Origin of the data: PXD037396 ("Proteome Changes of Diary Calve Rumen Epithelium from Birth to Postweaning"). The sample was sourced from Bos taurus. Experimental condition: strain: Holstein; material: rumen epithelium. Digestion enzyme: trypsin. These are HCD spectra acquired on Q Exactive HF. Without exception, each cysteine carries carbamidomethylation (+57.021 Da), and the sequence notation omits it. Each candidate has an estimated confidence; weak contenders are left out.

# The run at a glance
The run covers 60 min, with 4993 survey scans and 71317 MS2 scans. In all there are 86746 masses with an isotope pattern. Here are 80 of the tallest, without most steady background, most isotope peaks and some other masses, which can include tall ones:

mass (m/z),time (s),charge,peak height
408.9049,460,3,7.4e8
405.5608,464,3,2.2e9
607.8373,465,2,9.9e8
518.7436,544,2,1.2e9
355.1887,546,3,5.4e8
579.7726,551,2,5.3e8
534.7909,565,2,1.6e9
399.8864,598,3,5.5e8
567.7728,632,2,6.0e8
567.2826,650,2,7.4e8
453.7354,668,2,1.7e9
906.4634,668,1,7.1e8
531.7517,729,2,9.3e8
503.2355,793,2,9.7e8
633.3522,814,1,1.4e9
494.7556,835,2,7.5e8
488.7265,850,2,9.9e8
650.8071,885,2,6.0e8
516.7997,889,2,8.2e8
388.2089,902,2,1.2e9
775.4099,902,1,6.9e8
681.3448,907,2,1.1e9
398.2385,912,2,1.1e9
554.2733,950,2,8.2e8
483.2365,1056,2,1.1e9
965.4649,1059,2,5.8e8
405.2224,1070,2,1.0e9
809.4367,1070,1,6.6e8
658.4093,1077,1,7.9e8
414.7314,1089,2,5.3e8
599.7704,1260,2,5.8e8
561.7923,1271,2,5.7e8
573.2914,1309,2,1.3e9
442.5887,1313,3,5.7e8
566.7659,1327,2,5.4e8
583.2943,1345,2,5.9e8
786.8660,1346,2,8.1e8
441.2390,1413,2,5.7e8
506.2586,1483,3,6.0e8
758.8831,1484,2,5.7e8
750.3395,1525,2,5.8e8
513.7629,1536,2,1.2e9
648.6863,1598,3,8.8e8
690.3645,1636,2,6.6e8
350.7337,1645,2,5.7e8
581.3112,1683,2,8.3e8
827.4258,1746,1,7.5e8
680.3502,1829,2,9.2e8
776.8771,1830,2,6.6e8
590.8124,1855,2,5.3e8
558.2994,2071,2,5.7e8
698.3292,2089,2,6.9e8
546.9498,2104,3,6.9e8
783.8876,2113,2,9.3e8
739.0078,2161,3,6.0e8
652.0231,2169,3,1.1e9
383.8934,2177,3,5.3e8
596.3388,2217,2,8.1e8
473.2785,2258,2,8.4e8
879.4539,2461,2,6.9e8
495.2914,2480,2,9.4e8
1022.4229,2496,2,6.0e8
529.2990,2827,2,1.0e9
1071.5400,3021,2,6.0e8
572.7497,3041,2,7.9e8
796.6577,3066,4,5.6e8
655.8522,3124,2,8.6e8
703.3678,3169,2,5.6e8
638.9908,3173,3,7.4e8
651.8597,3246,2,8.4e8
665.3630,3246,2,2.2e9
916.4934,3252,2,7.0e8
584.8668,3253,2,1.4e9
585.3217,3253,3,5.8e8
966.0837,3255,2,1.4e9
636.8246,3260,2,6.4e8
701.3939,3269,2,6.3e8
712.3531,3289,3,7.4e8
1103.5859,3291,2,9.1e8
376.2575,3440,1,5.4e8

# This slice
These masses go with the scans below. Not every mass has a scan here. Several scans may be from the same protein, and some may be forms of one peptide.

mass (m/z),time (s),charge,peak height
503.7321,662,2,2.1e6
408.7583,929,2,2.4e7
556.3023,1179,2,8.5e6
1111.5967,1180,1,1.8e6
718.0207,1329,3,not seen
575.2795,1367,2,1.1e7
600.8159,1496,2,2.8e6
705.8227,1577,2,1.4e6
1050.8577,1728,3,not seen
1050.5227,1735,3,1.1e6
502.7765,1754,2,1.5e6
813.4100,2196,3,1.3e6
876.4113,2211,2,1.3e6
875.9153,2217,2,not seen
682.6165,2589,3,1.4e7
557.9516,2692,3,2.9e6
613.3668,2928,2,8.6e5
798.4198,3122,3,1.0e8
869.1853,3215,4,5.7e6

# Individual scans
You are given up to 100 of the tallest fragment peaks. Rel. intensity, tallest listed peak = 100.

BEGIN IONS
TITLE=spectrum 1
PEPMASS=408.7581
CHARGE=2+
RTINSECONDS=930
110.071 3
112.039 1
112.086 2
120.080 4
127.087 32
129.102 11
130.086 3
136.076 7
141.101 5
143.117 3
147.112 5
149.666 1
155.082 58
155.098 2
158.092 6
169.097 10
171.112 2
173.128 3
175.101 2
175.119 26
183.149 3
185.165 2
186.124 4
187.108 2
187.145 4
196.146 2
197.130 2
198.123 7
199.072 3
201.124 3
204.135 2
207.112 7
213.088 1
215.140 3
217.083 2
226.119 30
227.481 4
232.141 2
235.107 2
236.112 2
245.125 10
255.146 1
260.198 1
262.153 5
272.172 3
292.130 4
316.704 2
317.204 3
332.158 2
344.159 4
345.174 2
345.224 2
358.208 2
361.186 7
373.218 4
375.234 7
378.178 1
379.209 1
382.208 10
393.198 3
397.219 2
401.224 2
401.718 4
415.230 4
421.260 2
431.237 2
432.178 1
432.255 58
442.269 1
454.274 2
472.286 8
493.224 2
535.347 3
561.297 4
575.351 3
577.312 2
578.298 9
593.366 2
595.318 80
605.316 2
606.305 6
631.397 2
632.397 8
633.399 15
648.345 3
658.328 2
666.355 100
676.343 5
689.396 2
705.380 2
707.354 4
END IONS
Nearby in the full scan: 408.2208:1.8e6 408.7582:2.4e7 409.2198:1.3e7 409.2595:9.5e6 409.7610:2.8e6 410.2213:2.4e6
Peptide call: unidentified

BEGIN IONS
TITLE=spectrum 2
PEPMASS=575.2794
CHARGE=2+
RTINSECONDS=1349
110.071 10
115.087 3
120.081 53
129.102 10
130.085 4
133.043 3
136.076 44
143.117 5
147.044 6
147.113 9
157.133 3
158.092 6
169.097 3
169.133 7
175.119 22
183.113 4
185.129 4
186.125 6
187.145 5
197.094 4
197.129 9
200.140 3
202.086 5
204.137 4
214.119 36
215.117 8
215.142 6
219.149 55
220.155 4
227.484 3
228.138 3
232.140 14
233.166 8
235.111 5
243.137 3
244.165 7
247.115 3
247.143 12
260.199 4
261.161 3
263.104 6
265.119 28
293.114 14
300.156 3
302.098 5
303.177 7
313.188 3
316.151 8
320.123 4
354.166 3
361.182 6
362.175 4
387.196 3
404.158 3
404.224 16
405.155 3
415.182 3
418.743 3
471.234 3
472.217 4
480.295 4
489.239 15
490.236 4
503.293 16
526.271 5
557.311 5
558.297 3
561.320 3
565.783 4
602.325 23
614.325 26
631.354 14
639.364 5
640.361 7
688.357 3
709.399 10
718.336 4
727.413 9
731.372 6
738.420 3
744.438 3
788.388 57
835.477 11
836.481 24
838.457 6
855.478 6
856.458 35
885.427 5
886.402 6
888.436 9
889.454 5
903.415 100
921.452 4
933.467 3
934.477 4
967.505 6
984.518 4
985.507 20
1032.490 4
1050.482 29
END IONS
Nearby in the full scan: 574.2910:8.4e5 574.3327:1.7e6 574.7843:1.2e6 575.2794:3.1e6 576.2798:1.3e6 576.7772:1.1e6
Peptide call: ELPQDLEGAR, carrying a sodium ion in place of a proton (+21.982 Da) at an undetermined site
Confidence in the match: 30%
Next best: something unlisted 70%
Explained peaks: 158.092 is y1-NH3 | 175.119 is y1 | 265.119 is b2 | 303.177 is y3 | 362.175 is b3 | 472.217 is b4-H2O | 490.236 is b4 | 718.336 is b6 | 788.388 is y7 | 885.427 is y8 | 886.402 is b8-H2O

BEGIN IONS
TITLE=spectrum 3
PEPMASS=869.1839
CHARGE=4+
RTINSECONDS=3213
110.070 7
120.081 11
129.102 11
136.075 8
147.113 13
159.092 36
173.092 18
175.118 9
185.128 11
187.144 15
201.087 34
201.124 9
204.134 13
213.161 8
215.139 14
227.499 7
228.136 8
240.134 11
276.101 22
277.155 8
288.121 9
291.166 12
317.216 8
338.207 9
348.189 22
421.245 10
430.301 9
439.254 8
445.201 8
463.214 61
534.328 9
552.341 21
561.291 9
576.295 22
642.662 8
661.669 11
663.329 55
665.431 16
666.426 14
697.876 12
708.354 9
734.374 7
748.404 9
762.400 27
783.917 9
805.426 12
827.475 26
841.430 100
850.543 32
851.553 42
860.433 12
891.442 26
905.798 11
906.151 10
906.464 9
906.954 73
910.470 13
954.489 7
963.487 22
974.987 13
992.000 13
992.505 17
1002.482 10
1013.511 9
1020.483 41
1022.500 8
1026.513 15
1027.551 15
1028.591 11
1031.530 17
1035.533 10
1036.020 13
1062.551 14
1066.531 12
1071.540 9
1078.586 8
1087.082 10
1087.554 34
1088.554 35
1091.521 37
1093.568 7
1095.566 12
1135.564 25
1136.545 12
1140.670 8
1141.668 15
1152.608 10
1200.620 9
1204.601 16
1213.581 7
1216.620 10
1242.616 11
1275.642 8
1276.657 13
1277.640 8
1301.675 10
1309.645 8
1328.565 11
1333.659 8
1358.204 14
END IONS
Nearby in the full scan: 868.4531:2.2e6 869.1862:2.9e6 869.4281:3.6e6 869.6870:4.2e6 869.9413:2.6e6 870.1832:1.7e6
Peptide call: AEWGSDLPSVELQLEAQQHIHASVEELGSSVK
Confidence in the match: 90%
Next best: TIGTKPVAHVDQFTADMLGSAELAEEVSLNGSGK at M+1 5%
Explained peaks, assuming the first: 110.070 is imm(H) | 129.102 is y1-H2O | 147.113 is y1 | 159.092 is imm(W) | 173.092 is a2 | 201.087 is b2 | 905.798 is y25+++ | 910.470 is y17++ | 974.987 is y18++ | 1031.530 is y19++ | 1087.554 is y11-H2O | 1088.554 is y11-NH3 | 1095.566 is y20++ | 1216.620 is y22++ | 1242.616 is y12 | 1358.204 is y25++

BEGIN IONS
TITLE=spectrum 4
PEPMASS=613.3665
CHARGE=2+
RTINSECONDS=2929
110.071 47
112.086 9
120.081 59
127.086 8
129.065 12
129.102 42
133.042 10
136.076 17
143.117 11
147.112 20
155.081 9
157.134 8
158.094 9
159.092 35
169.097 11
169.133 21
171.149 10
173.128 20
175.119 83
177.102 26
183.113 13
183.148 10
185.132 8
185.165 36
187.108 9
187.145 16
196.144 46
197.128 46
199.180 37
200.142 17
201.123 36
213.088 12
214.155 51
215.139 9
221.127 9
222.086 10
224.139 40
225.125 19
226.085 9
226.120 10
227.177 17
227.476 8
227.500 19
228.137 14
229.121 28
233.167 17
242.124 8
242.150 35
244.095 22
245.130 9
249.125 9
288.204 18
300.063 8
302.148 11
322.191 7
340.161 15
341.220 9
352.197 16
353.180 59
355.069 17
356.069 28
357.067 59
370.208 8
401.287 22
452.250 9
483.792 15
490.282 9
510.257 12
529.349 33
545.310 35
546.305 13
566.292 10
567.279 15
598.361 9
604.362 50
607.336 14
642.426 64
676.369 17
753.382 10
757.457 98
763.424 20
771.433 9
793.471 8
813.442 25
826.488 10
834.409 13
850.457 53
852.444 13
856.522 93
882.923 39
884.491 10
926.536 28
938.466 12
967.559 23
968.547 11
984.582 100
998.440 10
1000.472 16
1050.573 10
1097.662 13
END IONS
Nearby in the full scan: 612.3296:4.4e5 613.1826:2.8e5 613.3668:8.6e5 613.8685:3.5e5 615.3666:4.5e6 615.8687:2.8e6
Peptide call: QLQVDLQILR
Confidence in the match: 99%
Explained peaks: 112.086 is imm(R-NH3) | 158.094 is y1-NH3 | 175.119 is y1 | 214.155 is a2 | 224.139 is b2-H2O | 225.125 is b2-NH3 | 242.150 is b2 | 288.204 is y2 | 341.220 is internal LQV | 352.197 is b3-H2O | 353.180 is b3-NH3 | 370.208 is b3 | 401.287 is y3 | 452.250 is b4-NH3 | 483.792 is y8-H2O++ | 529.349 is y4 | 566.292 is b5-H2O | 567.279 is b5-NH3 | 604.362 is parent-H2O++ | 642.426 is y5 | 757.457 is y6 | 856.522 is y7 | 967.559 is y8-NH3 | 984.582 is y8 | 1097.662 is y9

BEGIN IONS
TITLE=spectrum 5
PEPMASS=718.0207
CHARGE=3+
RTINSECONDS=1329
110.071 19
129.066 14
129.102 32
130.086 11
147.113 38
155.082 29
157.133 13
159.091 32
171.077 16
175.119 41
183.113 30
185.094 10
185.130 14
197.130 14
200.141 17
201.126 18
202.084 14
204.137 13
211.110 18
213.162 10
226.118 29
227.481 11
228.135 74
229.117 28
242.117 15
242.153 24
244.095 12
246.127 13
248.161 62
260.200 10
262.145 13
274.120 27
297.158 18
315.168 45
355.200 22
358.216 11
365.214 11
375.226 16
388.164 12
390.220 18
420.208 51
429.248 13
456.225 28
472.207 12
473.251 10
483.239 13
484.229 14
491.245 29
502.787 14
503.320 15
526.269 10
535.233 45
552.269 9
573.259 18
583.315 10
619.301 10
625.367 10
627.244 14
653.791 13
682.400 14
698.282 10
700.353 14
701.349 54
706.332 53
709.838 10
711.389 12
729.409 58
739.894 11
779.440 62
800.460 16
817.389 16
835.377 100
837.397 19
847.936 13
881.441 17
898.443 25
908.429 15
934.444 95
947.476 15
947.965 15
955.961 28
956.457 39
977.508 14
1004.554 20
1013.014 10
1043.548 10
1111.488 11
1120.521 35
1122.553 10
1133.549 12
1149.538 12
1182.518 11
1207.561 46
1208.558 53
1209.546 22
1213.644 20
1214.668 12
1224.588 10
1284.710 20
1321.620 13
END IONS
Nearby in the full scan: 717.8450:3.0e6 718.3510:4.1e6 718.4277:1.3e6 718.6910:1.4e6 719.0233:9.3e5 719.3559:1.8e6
Peptide call: GALDTTDGHAGLNEAPEKLDK
Confidence in the match: 90%
Explained peaks: 110.071 is imm(H) | 129.066 is b2 | 129.102 is y1-H2O | 130.086 is y1-NH3 | 147.113 is y1 | 242.153 is b3 | 365.214 is y6++ | 375.226 is y3 | 503.320 is y4 | 729.409 is y6 | 739.894 is y14++ | 800.460 is y7 | 847.936 is y16++ | 898.443 is y17++ | 955.961 is y18++ | 956.457 is y18++ iso1 | 1043.548 is y9 | 1213.644 is y11

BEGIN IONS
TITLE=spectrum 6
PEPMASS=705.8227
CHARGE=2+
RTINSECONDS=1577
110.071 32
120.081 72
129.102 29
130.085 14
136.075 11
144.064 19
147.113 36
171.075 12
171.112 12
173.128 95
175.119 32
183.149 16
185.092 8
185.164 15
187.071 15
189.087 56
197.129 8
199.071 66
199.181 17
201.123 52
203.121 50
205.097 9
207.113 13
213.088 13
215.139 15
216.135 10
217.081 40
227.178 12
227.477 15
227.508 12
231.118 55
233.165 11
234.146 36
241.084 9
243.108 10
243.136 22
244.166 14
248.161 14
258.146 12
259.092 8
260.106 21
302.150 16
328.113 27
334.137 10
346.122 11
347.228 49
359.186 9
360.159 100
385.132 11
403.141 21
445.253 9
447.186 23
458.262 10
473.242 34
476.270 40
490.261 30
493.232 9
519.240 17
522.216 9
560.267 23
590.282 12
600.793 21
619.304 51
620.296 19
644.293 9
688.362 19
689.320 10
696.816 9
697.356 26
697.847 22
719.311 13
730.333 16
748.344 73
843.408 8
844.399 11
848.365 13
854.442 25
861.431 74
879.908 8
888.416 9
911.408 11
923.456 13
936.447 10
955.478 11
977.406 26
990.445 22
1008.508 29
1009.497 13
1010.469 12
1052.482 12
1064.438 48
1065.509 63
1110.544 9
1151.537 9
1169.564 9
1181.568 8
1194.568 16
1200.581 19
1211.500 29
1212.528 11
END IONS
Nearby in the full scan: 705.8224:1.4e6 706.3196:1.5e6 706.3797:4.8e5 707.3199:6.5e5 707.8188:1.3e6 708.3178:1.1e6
Peptide call: DTEGFLEENQTK
Confidence in the match: 99%
Explained peaks: 120.081 is imm(F) | 129.102 is y1-H2O | 130.085 is y1-NH3 | 147.113 is y1 | 189.087 is a2 | 199.071 is b2-H2O | 217.081 is b2 | 248.161 is y2 | 328.113 is b3-H2O | 334.137 is internal EGF | 346.122 is b3 | 359.186 is y3-NH3 | 385.132 is b4-H2O | 403.141 is b4 | 473.242 is y4-NH3 | 490.261 is y4 | 519.240 is internal FLEE | 619.304 is y5 | 696.816 is parent-H2O++ | 730.333 is y6-H2O | 748.344 is y6 | 843.408 is y7-H2O | 844.399 is y7-NH3 | 861.431 is y7 | 1008.508 is y8 | 1065.509 is y9 | 1194.568 is y10

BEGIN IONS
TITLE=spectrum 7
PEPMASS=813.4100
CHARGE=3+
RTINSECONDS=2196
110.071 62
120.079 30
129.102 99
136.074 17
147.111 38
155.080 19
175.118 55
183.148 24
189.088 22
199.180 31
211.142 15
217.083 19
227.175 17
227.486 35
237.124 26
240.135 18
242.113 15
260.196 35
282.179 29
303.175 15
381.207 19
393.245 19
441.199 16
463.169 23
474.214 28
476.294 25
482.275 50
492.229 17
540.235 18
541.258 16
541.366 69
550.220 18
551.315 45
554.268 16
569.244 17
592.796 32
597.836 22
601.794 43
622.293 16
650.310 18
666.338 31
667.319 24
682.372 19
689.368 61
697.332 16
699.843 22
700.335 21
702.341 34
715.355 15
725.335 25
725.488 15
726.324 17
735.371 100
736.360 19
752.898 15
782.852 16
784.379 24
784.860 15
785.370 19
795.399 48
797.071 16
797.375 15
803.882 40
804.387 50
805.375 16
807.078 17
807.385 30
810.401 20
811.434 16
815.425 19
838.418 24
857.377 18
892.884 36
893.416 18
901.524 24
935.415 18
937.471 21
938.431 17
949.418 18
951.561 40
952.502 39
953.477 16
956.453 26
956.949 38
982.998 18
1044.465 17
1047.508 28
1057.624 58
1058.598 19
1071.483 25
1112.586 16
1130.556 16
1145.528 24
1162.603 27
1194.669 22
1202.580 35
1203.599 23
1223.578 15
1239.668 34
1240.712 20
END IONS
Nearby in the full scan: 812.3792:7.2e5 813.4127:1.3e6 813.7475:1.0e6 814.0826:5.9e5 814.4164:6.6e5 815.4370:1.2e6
Peptide call: SEKELESMHQGGSSPEALPALLK
Confidence in the match: 90%
Explained peaks: 110.071 is imm(H) | 129.102 is y1-H2O | 147.111 is y1 | 189.088 is a2 | 217.083 is b2 | 260.196 is y2 | 474.214 is b4 | 476.294 is y9++ | 541.366 is y5 | 725.488 is y7 | 752.898 is y15++ | 785.370 is b7-H2O | 857.377 is b16++ | 892.884 is b17++ | 949.418 is b18++ | 951.561 is y9 | 982.998 is y19++ | 1047.508 is y20++ | 1071.483 is b9 | 1239.668 is y13

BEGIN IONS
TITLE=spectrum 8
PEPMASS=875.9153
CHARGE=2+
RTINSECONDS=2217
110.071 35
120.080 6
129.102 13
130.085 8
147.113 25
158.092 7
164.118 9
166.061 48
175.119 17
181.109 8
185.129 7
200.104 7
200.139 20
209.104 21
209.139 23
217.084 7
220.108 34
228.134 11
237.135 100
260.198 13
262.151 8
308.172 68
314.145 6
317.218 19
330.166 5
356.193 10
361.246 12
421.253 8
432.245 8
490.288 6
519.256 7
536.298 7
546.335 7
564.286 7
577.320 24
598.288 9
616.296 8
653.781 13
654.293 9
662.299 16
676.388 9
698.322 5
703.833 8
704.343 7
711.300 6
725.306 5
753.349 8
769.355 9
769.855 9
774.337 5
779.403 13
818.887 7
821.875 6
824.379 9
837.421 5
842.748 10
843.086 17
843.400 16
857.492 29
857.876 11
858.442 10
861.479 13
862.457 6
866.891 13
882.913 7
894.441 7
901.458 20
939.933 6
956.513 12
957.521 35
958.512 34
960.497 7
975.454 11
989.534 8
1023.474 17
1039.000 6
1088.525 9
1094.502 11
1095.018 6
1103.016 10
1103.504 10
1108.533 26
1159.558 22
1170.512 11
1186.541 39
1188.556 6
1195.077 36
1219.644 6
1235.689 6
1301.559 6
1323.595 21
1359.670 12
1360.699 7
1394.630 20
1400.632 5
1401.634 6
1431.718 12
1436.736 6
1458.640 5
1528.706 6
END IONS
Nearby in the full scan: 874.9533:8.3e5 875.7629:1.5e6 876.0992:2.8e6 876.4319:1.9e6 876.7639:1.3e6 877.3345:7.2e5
Peptide call: NLQAHYEDFLQESR at M+1
Confidence in the match: 99%
Explained peaks: 110.071 is imm(H) | 120.080 is imm(F) | 158.092 is y1-NH3 | 175.119 is y1 | 200.139 is a2 | 228.134 is b2 | 262.151 is y2 | 356.193 is b3 | 519.256 is y4 | 536.298 is a5 | 564.286 is b5 | 616.296 is b10++ | 653.781 is y10-NH3++ | 662.299 is y10++ | 779.403 is y6 | 866.891 is parent-NH3++ | 894.441 is y7 | 1023.474 is y8 | 1186.541 is y9 | 1323.595 is y10 | 1394.630 is y11

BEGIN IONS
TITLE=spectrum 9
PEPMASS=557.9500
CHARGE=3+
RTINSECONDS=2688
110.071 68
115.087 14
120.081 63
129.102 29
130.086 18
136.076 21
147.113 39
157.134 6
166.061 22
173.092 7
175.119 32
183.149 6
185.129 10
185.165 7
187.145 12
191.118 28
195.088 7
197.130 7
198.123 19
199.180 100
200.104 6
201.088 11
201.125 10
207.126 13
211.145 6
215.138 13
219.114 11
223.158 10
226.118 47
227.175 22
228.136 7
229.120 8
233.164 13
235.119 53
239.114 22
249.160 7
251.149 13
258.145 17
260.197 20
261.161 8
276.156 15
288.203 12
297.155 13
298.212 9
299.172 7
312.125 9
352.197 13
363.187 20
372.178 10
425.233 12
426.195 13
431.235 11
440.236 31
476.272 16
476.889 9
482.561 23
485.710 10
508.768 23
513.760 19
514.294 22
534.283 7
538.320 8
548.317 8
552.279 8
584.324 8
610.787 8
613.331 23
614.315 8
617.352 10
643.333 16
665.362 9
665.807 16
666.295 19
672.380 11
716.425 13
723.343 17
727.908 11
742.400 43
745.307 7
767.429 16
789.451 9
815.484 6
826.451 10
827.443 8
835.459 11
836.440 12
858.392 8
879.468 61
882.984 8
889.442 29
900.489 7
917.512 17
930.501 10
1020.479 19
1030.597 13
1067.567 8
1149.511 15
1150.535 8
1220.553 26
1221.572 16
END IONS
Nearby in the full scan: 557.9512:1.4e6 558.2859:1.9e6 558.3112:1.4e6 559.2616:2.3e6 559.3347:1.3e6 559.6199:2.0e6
Peptide call: LLPQAEMFEHLSEK
Confidence in the match: 99%
Explained peaks: 110.071 is imm(H) | 120.081 is imm(F) | 129.102 is y1-H2O | 130.086 is y1-NH3 | 147.113 is y1 | 173.092 is y3-H2O++ | 199.180 is a2 | 227.175 is b2 | 258.145 is y2-H2O | 276.156 is y2 | 297.155 is internal PQA | 363.187 is y3 | 426.195 is internal PQAE | 476.272 is y4 | 482.561 is y12+++ | 552.279 is parent-NH3+++ | 610.787 is y10++ | 613.331 is y5 | 665.807 is y11-H2O++ | 666.295 is y11-NH3++ | 723.343 is y12++ | 889.442 is y7 | 1020.479 is y8 | 1149.511 is y9 | 1220.553 is y10

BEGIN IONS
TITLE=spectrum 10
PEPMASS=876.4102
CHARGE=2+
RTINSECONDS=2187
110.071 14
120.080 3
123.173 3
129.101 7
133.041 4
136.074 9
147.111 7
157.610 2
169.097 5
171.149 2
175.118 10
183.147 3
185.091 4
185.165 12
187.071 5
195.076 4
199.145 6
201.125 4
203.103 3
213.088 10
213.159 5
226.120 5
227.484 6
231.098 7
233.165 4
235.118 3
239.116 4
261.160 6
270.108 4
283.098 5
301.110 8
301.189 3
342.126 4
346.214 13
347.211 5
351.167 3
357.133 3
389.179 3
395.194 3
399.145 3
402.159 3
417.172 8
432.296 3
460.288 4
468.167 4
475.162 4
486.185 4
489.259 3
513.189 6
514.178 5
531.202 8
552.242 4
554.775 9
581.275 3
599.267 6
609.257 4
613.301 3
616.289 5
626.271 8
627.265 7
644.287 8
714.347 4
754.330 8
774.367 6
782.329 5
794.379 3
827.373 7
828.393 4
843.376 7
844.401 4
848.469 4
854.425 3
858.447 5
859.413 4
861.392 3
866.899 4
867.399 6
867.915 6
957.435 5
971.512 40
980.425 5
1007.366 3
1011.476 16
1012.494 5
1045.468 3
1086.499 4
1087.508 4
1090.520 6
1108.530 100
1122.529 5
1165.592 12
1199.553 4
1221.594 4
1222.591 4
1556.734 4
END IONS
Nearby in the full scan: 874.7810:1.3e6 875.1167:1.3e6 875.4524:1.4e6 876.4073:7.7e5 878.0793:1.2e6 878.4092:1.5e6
Peptide call: ETEGNIPPAETFMSTK
Confidence in the match: 99%
Explained peaks: 120.080 is imm(F) | 129.101 is y1-H2O | 147.111 is y1 | 203.103 is a2 | 213.088 is b2-H2O | 231.098 is b2 | 342.126 is b3-H2O | 395.194 is internal PPAE | 399.145 is b4-H2O | 402.159 is internal TEGN | 513.189 is b5-H2O | 514.178 is b5-NH3 | 531.202 is b5 | 554.775 is y10++ | 613.301 is y5 | 616.289 is a6 | 626.271 is b6-H2O | 627.265 is b6-NH3 | 644.287 is b6 | 714.347 is y6 | 843.376 is y7 | 867.399 is parent-H2O++ | 1011.476 is y9 | 1090.520 is y10-H2O | 1108.530 is y10 | 1221.594 is y11 | 1222.591 is y11 iso1

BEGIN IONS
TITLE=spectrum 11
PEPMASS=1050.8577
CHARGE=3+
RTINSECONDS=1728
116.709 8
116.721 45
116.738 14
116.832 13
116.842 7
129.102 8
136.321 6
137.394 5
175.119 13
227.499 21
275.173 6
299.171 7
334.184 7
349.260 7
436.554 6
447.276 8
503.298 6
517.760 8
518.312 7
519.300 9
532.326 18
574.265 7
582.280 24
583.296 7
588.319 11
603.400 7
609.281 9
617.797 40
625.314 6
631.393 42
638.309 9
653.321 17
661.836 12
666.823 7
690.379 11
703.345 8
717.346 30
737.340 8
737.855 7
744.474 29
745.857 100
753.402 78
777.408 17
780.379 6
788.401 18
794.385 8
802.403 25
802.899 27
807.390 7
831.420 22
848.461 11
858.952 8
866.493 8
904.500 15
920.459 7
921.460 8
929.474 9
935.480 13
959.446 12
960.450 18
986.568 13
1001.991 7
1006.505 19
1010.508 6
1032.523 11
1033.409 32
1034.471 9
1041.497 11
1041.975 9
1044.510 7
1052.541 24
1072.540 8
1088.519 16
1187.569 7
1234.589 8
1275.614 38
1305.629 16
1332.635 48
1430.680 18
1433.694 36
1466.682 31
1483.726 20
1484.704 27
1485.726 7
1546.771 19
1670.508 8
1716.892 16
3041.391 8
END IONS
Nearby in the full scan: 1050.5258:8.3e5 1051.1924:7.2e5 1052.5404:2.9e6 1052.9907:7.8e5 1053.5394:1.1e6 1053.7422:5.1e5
Peptide call: RQQHEQLNEAAQGILTGPGDASASTSQVQK at M+1
Confidence in the match: 99%
Explained peaks: 129.102 is y1-H2O | 275.173 is y2 | 299.171 is internal QGI | 517.760 is b8++ | 582.280 is b9++ | 609.281 is b10-NH3++ | 617.797 is b10++ | 638.309 is y13++ | 653.321 is b11++ | 666.823 is y14++ | 690.379 is y6 | 717.346 is b12++ | 737.340 is b13-NH3++ | 745.857 is b13++ | 777.408 is y7 | 802.403 is b14++ | 802.899 is b14++ iso1 | 807.390 is b6 | 831.420 is y8-NH3 | 848.461 is y8 | 858.952 is b15++ | 920.459 is b7 | 921.460 is b7 iso1 | 929.474 is b17-NH3++ | 935.480 is y9 | 1006.505 is y10 | 1044.510 is parent-H2O+++ | 1072.540 is b20++ | 1234.589 is b10 | 1275.614 is y13 | 1305.629 is b11 | 1332.635 is y14 | 1433.694 is b12 | 1546.771 is y16 | 1716.892 is b15

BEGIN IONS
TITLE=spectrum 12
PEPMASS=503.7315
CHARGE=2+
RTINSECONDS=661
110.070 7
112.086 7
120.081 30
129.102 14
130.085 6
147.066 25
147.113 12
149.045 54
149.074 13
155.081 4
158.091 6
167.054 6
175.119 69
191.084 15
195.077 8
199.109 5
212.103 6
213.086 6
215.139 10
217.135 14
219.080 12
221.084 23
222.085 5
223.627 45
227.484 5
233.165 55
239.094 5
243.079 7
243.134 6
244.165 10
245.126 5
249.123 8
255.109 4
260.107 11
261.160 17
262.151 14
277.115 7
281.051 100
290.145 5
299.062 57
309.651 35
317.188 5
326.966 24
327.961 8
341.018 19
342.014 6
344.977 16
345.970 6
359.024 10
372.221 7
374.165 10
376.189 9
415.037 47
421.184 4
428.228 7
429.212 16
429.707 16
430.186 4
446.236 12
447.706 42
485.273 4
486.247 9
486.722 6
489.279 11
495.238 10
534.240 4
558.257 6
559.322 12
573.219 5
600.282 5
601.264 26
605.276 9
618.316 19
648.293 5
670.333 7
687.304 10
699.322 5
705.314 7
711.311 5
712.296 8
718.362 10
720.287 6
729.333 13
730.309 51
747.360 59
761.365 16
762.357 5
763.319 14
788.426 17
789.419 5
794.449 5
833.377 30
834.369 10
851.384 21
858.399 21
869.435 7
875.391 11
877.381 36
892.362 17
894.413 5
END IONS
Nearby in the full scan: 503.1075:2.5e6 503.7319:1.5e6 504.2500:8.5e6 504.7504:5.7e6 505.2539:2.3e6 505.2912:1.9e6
Peptide call: MQEELNSR
Confidence in the match: 99%
Explained peaks: 112.086 is imm(R-NH3) | 158.091 is y1-NH3 | 175.119 is y1 | 243.079 is b2-NH3 | 245.126 is y2-NH3 | 260.107 is b2 | 262.151 is y2 | 376.189 is y3 | 429.212 is y7-H2O++ | 429.707 is y7-NH3++ | 489.279 is y4 | 618.316 is y5 | 747.360 is y6 | 858.399 is y7-NH3

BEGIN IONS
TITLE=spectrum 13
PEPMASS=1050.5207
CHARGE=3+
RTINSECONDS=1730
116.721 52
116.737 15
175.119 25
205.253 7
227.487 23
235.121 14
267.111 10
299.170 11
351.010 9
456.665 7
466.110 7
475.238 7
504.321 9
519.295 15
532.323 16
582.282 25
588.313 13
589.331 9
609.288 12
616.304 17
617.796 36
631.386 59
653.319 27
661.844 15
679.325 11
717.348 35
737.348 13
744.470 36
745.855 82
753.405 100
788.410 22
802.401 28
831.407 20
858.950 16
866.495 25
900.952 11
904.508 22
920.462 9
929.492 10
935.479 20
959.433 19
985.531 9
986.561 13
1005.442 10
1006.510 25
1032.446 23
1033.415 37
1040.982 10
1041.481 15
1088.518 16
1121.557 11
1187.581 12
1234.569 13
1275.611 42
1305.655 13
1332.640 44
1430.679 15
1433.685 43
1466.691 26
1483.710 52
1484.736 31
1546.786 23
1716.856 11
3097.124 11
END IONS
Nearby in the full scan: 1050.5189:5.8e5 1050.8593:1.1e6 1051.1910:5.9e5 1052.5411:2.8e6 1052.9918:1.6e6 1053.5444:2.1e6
Peptide call: RQQHEQLNEAAQGILTGPGDASASTSQVQK
Confidence in the match: 99%
Explained peaks: 267.111 is internal HE | 299.170 is internal QGI | 582.282 is b9++ | 589.331 is y5 | 609.288 is b10-NH3++ | 617.796 is b10++ | 653.319 is b11++ | 679.325 is b5 | 717.348 is b12++ | 737.348 is b13-NH3++ | 745.855 is b13++ | 802.401 is b14++ | 831.407 is y8-NH3 | 858.950 is b15++ | 900.952 is b16-NH3++ | 920.462 is b7 | 935.479 is y9 | 1006.510 is y10 | 1121.557 is y11 | 1234.569 is b10 | 1275.611 is y13 | 1305.655 is b11 | 1332.640 is y14 | 1433.685 is b12 | 1546.786 is y16 | 1716.856 is b15

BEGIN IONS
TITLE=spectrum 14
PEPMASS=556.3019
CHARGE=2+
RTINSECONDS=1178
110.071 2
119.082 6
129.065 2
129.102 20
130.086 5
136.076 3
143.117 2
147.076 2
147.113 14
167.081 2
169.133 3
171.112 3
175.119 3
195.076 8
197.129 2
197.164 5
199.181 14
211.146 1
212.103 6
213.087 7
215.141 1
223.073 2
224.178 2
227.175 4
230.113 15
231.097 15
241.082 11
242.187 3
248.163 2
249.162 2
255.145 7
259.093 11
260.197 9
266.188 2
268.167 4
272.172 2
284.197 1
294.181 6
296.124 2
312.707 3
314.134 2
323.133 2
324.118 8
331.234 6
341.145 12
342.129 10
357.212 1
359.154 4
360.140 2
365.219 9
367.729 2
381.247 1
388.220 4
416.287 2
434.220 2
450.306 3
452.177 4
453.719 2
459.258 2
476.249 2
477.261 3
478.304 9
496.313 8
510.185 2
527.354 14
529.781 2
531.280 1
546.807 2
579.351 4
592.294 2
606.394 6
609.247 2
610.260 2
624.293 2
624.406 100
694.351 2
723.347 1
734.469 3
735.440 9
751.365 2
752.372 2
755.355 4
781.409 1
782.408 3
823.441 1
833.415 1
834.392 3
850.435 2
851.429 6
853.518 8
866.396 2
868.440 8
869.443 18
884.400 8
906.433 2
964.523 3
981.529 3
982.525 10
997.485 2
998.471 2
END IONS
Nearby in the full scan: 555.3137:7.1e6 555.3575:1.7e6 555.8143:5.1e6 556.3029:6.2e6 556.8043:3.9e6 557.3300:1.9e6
Peptide call: EETQPPVALK
Confidence in the match: 99%
Explained peaks: 129.102 is y1-H2O | 130.086 is y1-NH3 | 147.113 is y1 | 231.097 is a2 | 241.082 is b2-H2O | 259.093 is b2 | 260.197 is y2 | 268.167 is internal PVA | 284.197 is internal VAL | 294.181 is internal PPV | 312.707 is y6++ | 331.234 is y3 | 341.145 is internal ETQ-H2O | 342.129 is b3-H2O | 359.154 is internal ETQ | 360.140 is b3 | 365.219 is internal PPVA | 381.247 is internal PVAL | 478.304 is internal PPVAL | 527.354 is y5 | 624.406 is y6 | 735.440 is y7-NH3 | 834.392 is b8-H2O | 853.518 is y8
Likely co-fragmented peptide: KLSSDYGVLK/2 at m/z 555.32, with 242.187 is b2 | 416.287 is y4 | 531.280 is b5 | 579.351 is y5 | 751.365 is b7 | 781.409 is y7 | 850.435 is b8 | 868.440 is y8 | 981.529 is y9

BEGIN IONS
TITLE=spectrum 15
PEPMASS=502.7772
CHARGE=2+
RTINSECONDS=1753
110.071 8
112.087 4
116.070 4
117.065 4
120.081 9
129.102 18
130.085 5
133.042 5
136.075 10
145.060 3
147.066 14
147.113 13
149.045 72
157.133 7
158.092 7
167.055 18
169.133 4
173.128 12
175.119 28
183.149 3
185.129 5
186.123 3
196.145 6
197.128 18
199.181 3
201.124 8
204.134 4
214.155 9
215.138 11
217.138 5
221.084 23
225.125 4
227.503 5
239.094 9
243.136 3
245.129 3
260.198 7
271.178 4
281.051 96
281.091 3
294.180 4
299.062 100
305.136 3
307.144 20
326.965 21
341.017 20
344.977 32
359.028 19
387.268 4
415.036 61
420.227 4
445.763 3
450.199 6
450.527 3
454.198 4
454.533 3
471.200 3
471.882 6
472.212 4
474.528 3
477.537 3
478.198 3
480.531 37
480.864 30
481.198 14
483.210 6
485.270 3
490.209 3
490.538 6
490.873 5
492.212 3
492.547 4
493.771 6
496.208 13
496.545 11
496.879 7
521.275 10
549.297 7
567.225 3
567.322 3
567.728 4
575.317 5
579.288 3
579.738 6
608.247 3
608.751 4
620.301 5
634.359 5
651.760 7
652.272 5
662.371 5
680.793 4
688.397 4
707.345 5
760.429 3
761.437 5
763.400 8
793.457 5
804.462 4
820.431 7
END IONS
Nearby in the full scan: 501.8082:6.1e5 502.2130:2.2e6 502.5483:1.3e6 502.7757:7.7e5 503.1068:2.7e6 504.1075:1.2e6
Peptide call: QIEITICK
Confidence in the match: 90%
Explained peaks: 129.102 is y1-H2O | 130.085 is y1-NH3 | 133.042 is imm(C(cam)) | 147.113 is y1 | 214.155 is a2 | 225.125 is b2-NH3 | 307.144 is y2 | 420.227 is y3 | 493.771 is parent-H2O++ | 521.275 is y4 | 634.359 is y5 | 763.400 is y6

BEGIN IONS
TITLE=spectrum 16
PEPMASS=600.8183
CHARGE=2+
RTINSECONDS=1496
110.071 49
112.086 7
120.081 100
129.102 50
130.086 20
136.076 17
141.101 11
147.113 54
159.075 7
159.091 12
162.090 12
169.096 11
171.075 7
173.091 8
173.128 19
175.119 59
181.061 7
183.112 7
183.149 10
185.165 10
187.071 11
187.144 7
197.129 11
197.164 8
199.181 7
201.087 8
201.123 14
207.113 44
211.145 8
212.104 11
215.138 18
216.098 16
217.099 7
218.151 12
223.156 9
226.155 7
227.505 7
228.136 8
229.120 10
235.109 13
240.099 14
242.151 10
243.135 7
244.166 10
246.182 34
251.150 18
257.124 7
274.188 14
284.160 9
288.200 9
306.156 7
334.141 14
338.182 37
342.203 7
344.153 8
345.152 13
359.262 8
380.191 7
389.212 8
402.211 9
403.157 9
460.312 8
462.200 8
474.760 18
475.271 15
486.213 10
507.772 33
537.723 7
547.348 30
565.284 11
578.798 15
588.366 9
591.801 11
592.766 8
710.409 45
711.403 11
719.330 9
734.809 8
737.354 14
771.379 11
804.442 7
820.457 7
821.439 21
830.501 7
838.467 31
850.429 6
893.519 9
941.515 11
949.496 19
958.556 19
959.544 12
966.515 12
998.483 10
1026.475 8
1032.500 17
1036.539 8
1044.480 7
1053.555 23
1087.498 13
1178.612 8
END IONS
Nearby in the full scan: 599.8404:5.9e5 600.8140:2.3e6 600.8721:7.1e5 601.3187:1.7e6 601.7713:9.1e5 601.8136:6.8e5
Peptide call: FSQQYSTIVK
Confidence in the match: 99%
Explained peaks: 120.081 is imm(F) | 129.102 is y1-H2O | 130.086 is y1-NH3 | 136.076 is imm(Y) | 147.113 is y1 | 207.113 is a2 | 217.099 is b2-H2O | 235.109 is b2 | 246.182 is y2 | 345.152 is b3-H2O | 359.262 is y3 | 460.312 is y4 | 474.760 is y8-H2O++ | 547.348 is y5 | 591.801 is parent-H2O++ | 710.409 is y6 | 820.457 is y7-H2O | 821.439 is y7-NH3 | 838.467 is y7 | 949.496 is y8-NH3 | 966.515 is y8 | 1036.539 is y9-NH3 | 1053.555 is y9

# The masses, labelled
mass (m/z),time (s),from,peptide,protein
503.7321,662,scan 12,MQEELNSR,MACF1
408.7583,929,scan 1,unknown,-
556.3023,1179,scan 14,EETQPPVALK,SERBP1
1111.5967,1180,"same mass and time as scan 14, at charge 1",EETQPPVALK,SERBP1
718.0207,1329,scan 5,GALDTTDGHAGLNEAPEKLDK,MACF1
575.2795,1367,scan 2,ELPQDLEGAR + a sodium ion in place of a proton (+21.982 Da) (site open) (only a guess),"TRIO, if the peptide is right"
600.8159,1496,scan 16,FSQQYSTIVK,MACF1
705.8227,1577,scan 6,DTEGFLEENQTK,MACF1
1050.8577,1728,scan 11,RQQHEQLNEAAQGILTGPGDASASTSQVQK at M+1,MACF1
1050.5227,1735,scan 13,RQQHEQLNEAAQGILTGPGDASASTSQVQK,MACF1
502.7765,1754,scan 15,QIEITICK,MACF1
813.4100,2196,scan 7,SEKELESMHQGGSSPEALPALLK,MACF1
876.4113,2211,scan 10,ETEGNIPPAETFMSTK,MACF1
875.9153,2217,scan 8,NLQAHYEDFLQESR at M+1,MACF1
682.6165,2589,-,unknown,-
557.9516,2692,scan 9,LLPQAEMFEHLSEK,MACF1
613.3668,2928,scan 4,QLQVDLQILR,MACF1
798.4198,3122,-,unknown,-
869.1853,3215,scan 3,AEWGSDLPSVELQLEAQQHIHASVEELGSSVK,MACF1

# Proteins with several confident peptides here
- Scans 3, 4, 5, 6, 7, 8, 9, 10, 11, 12, 13, 15 and 16: 12 peptides of Microtubule actin crosslinking factor 1 (MACF1, A0AAA9S484). These scans cover residues 444-453, 564-595, 839-846, 950-963, 1297-1306, 3610-3621, 3710-3730, 3824-3846, 4142-4155, 4268-4283, 4473-4480 and 4554-4583 of its 7426 residues.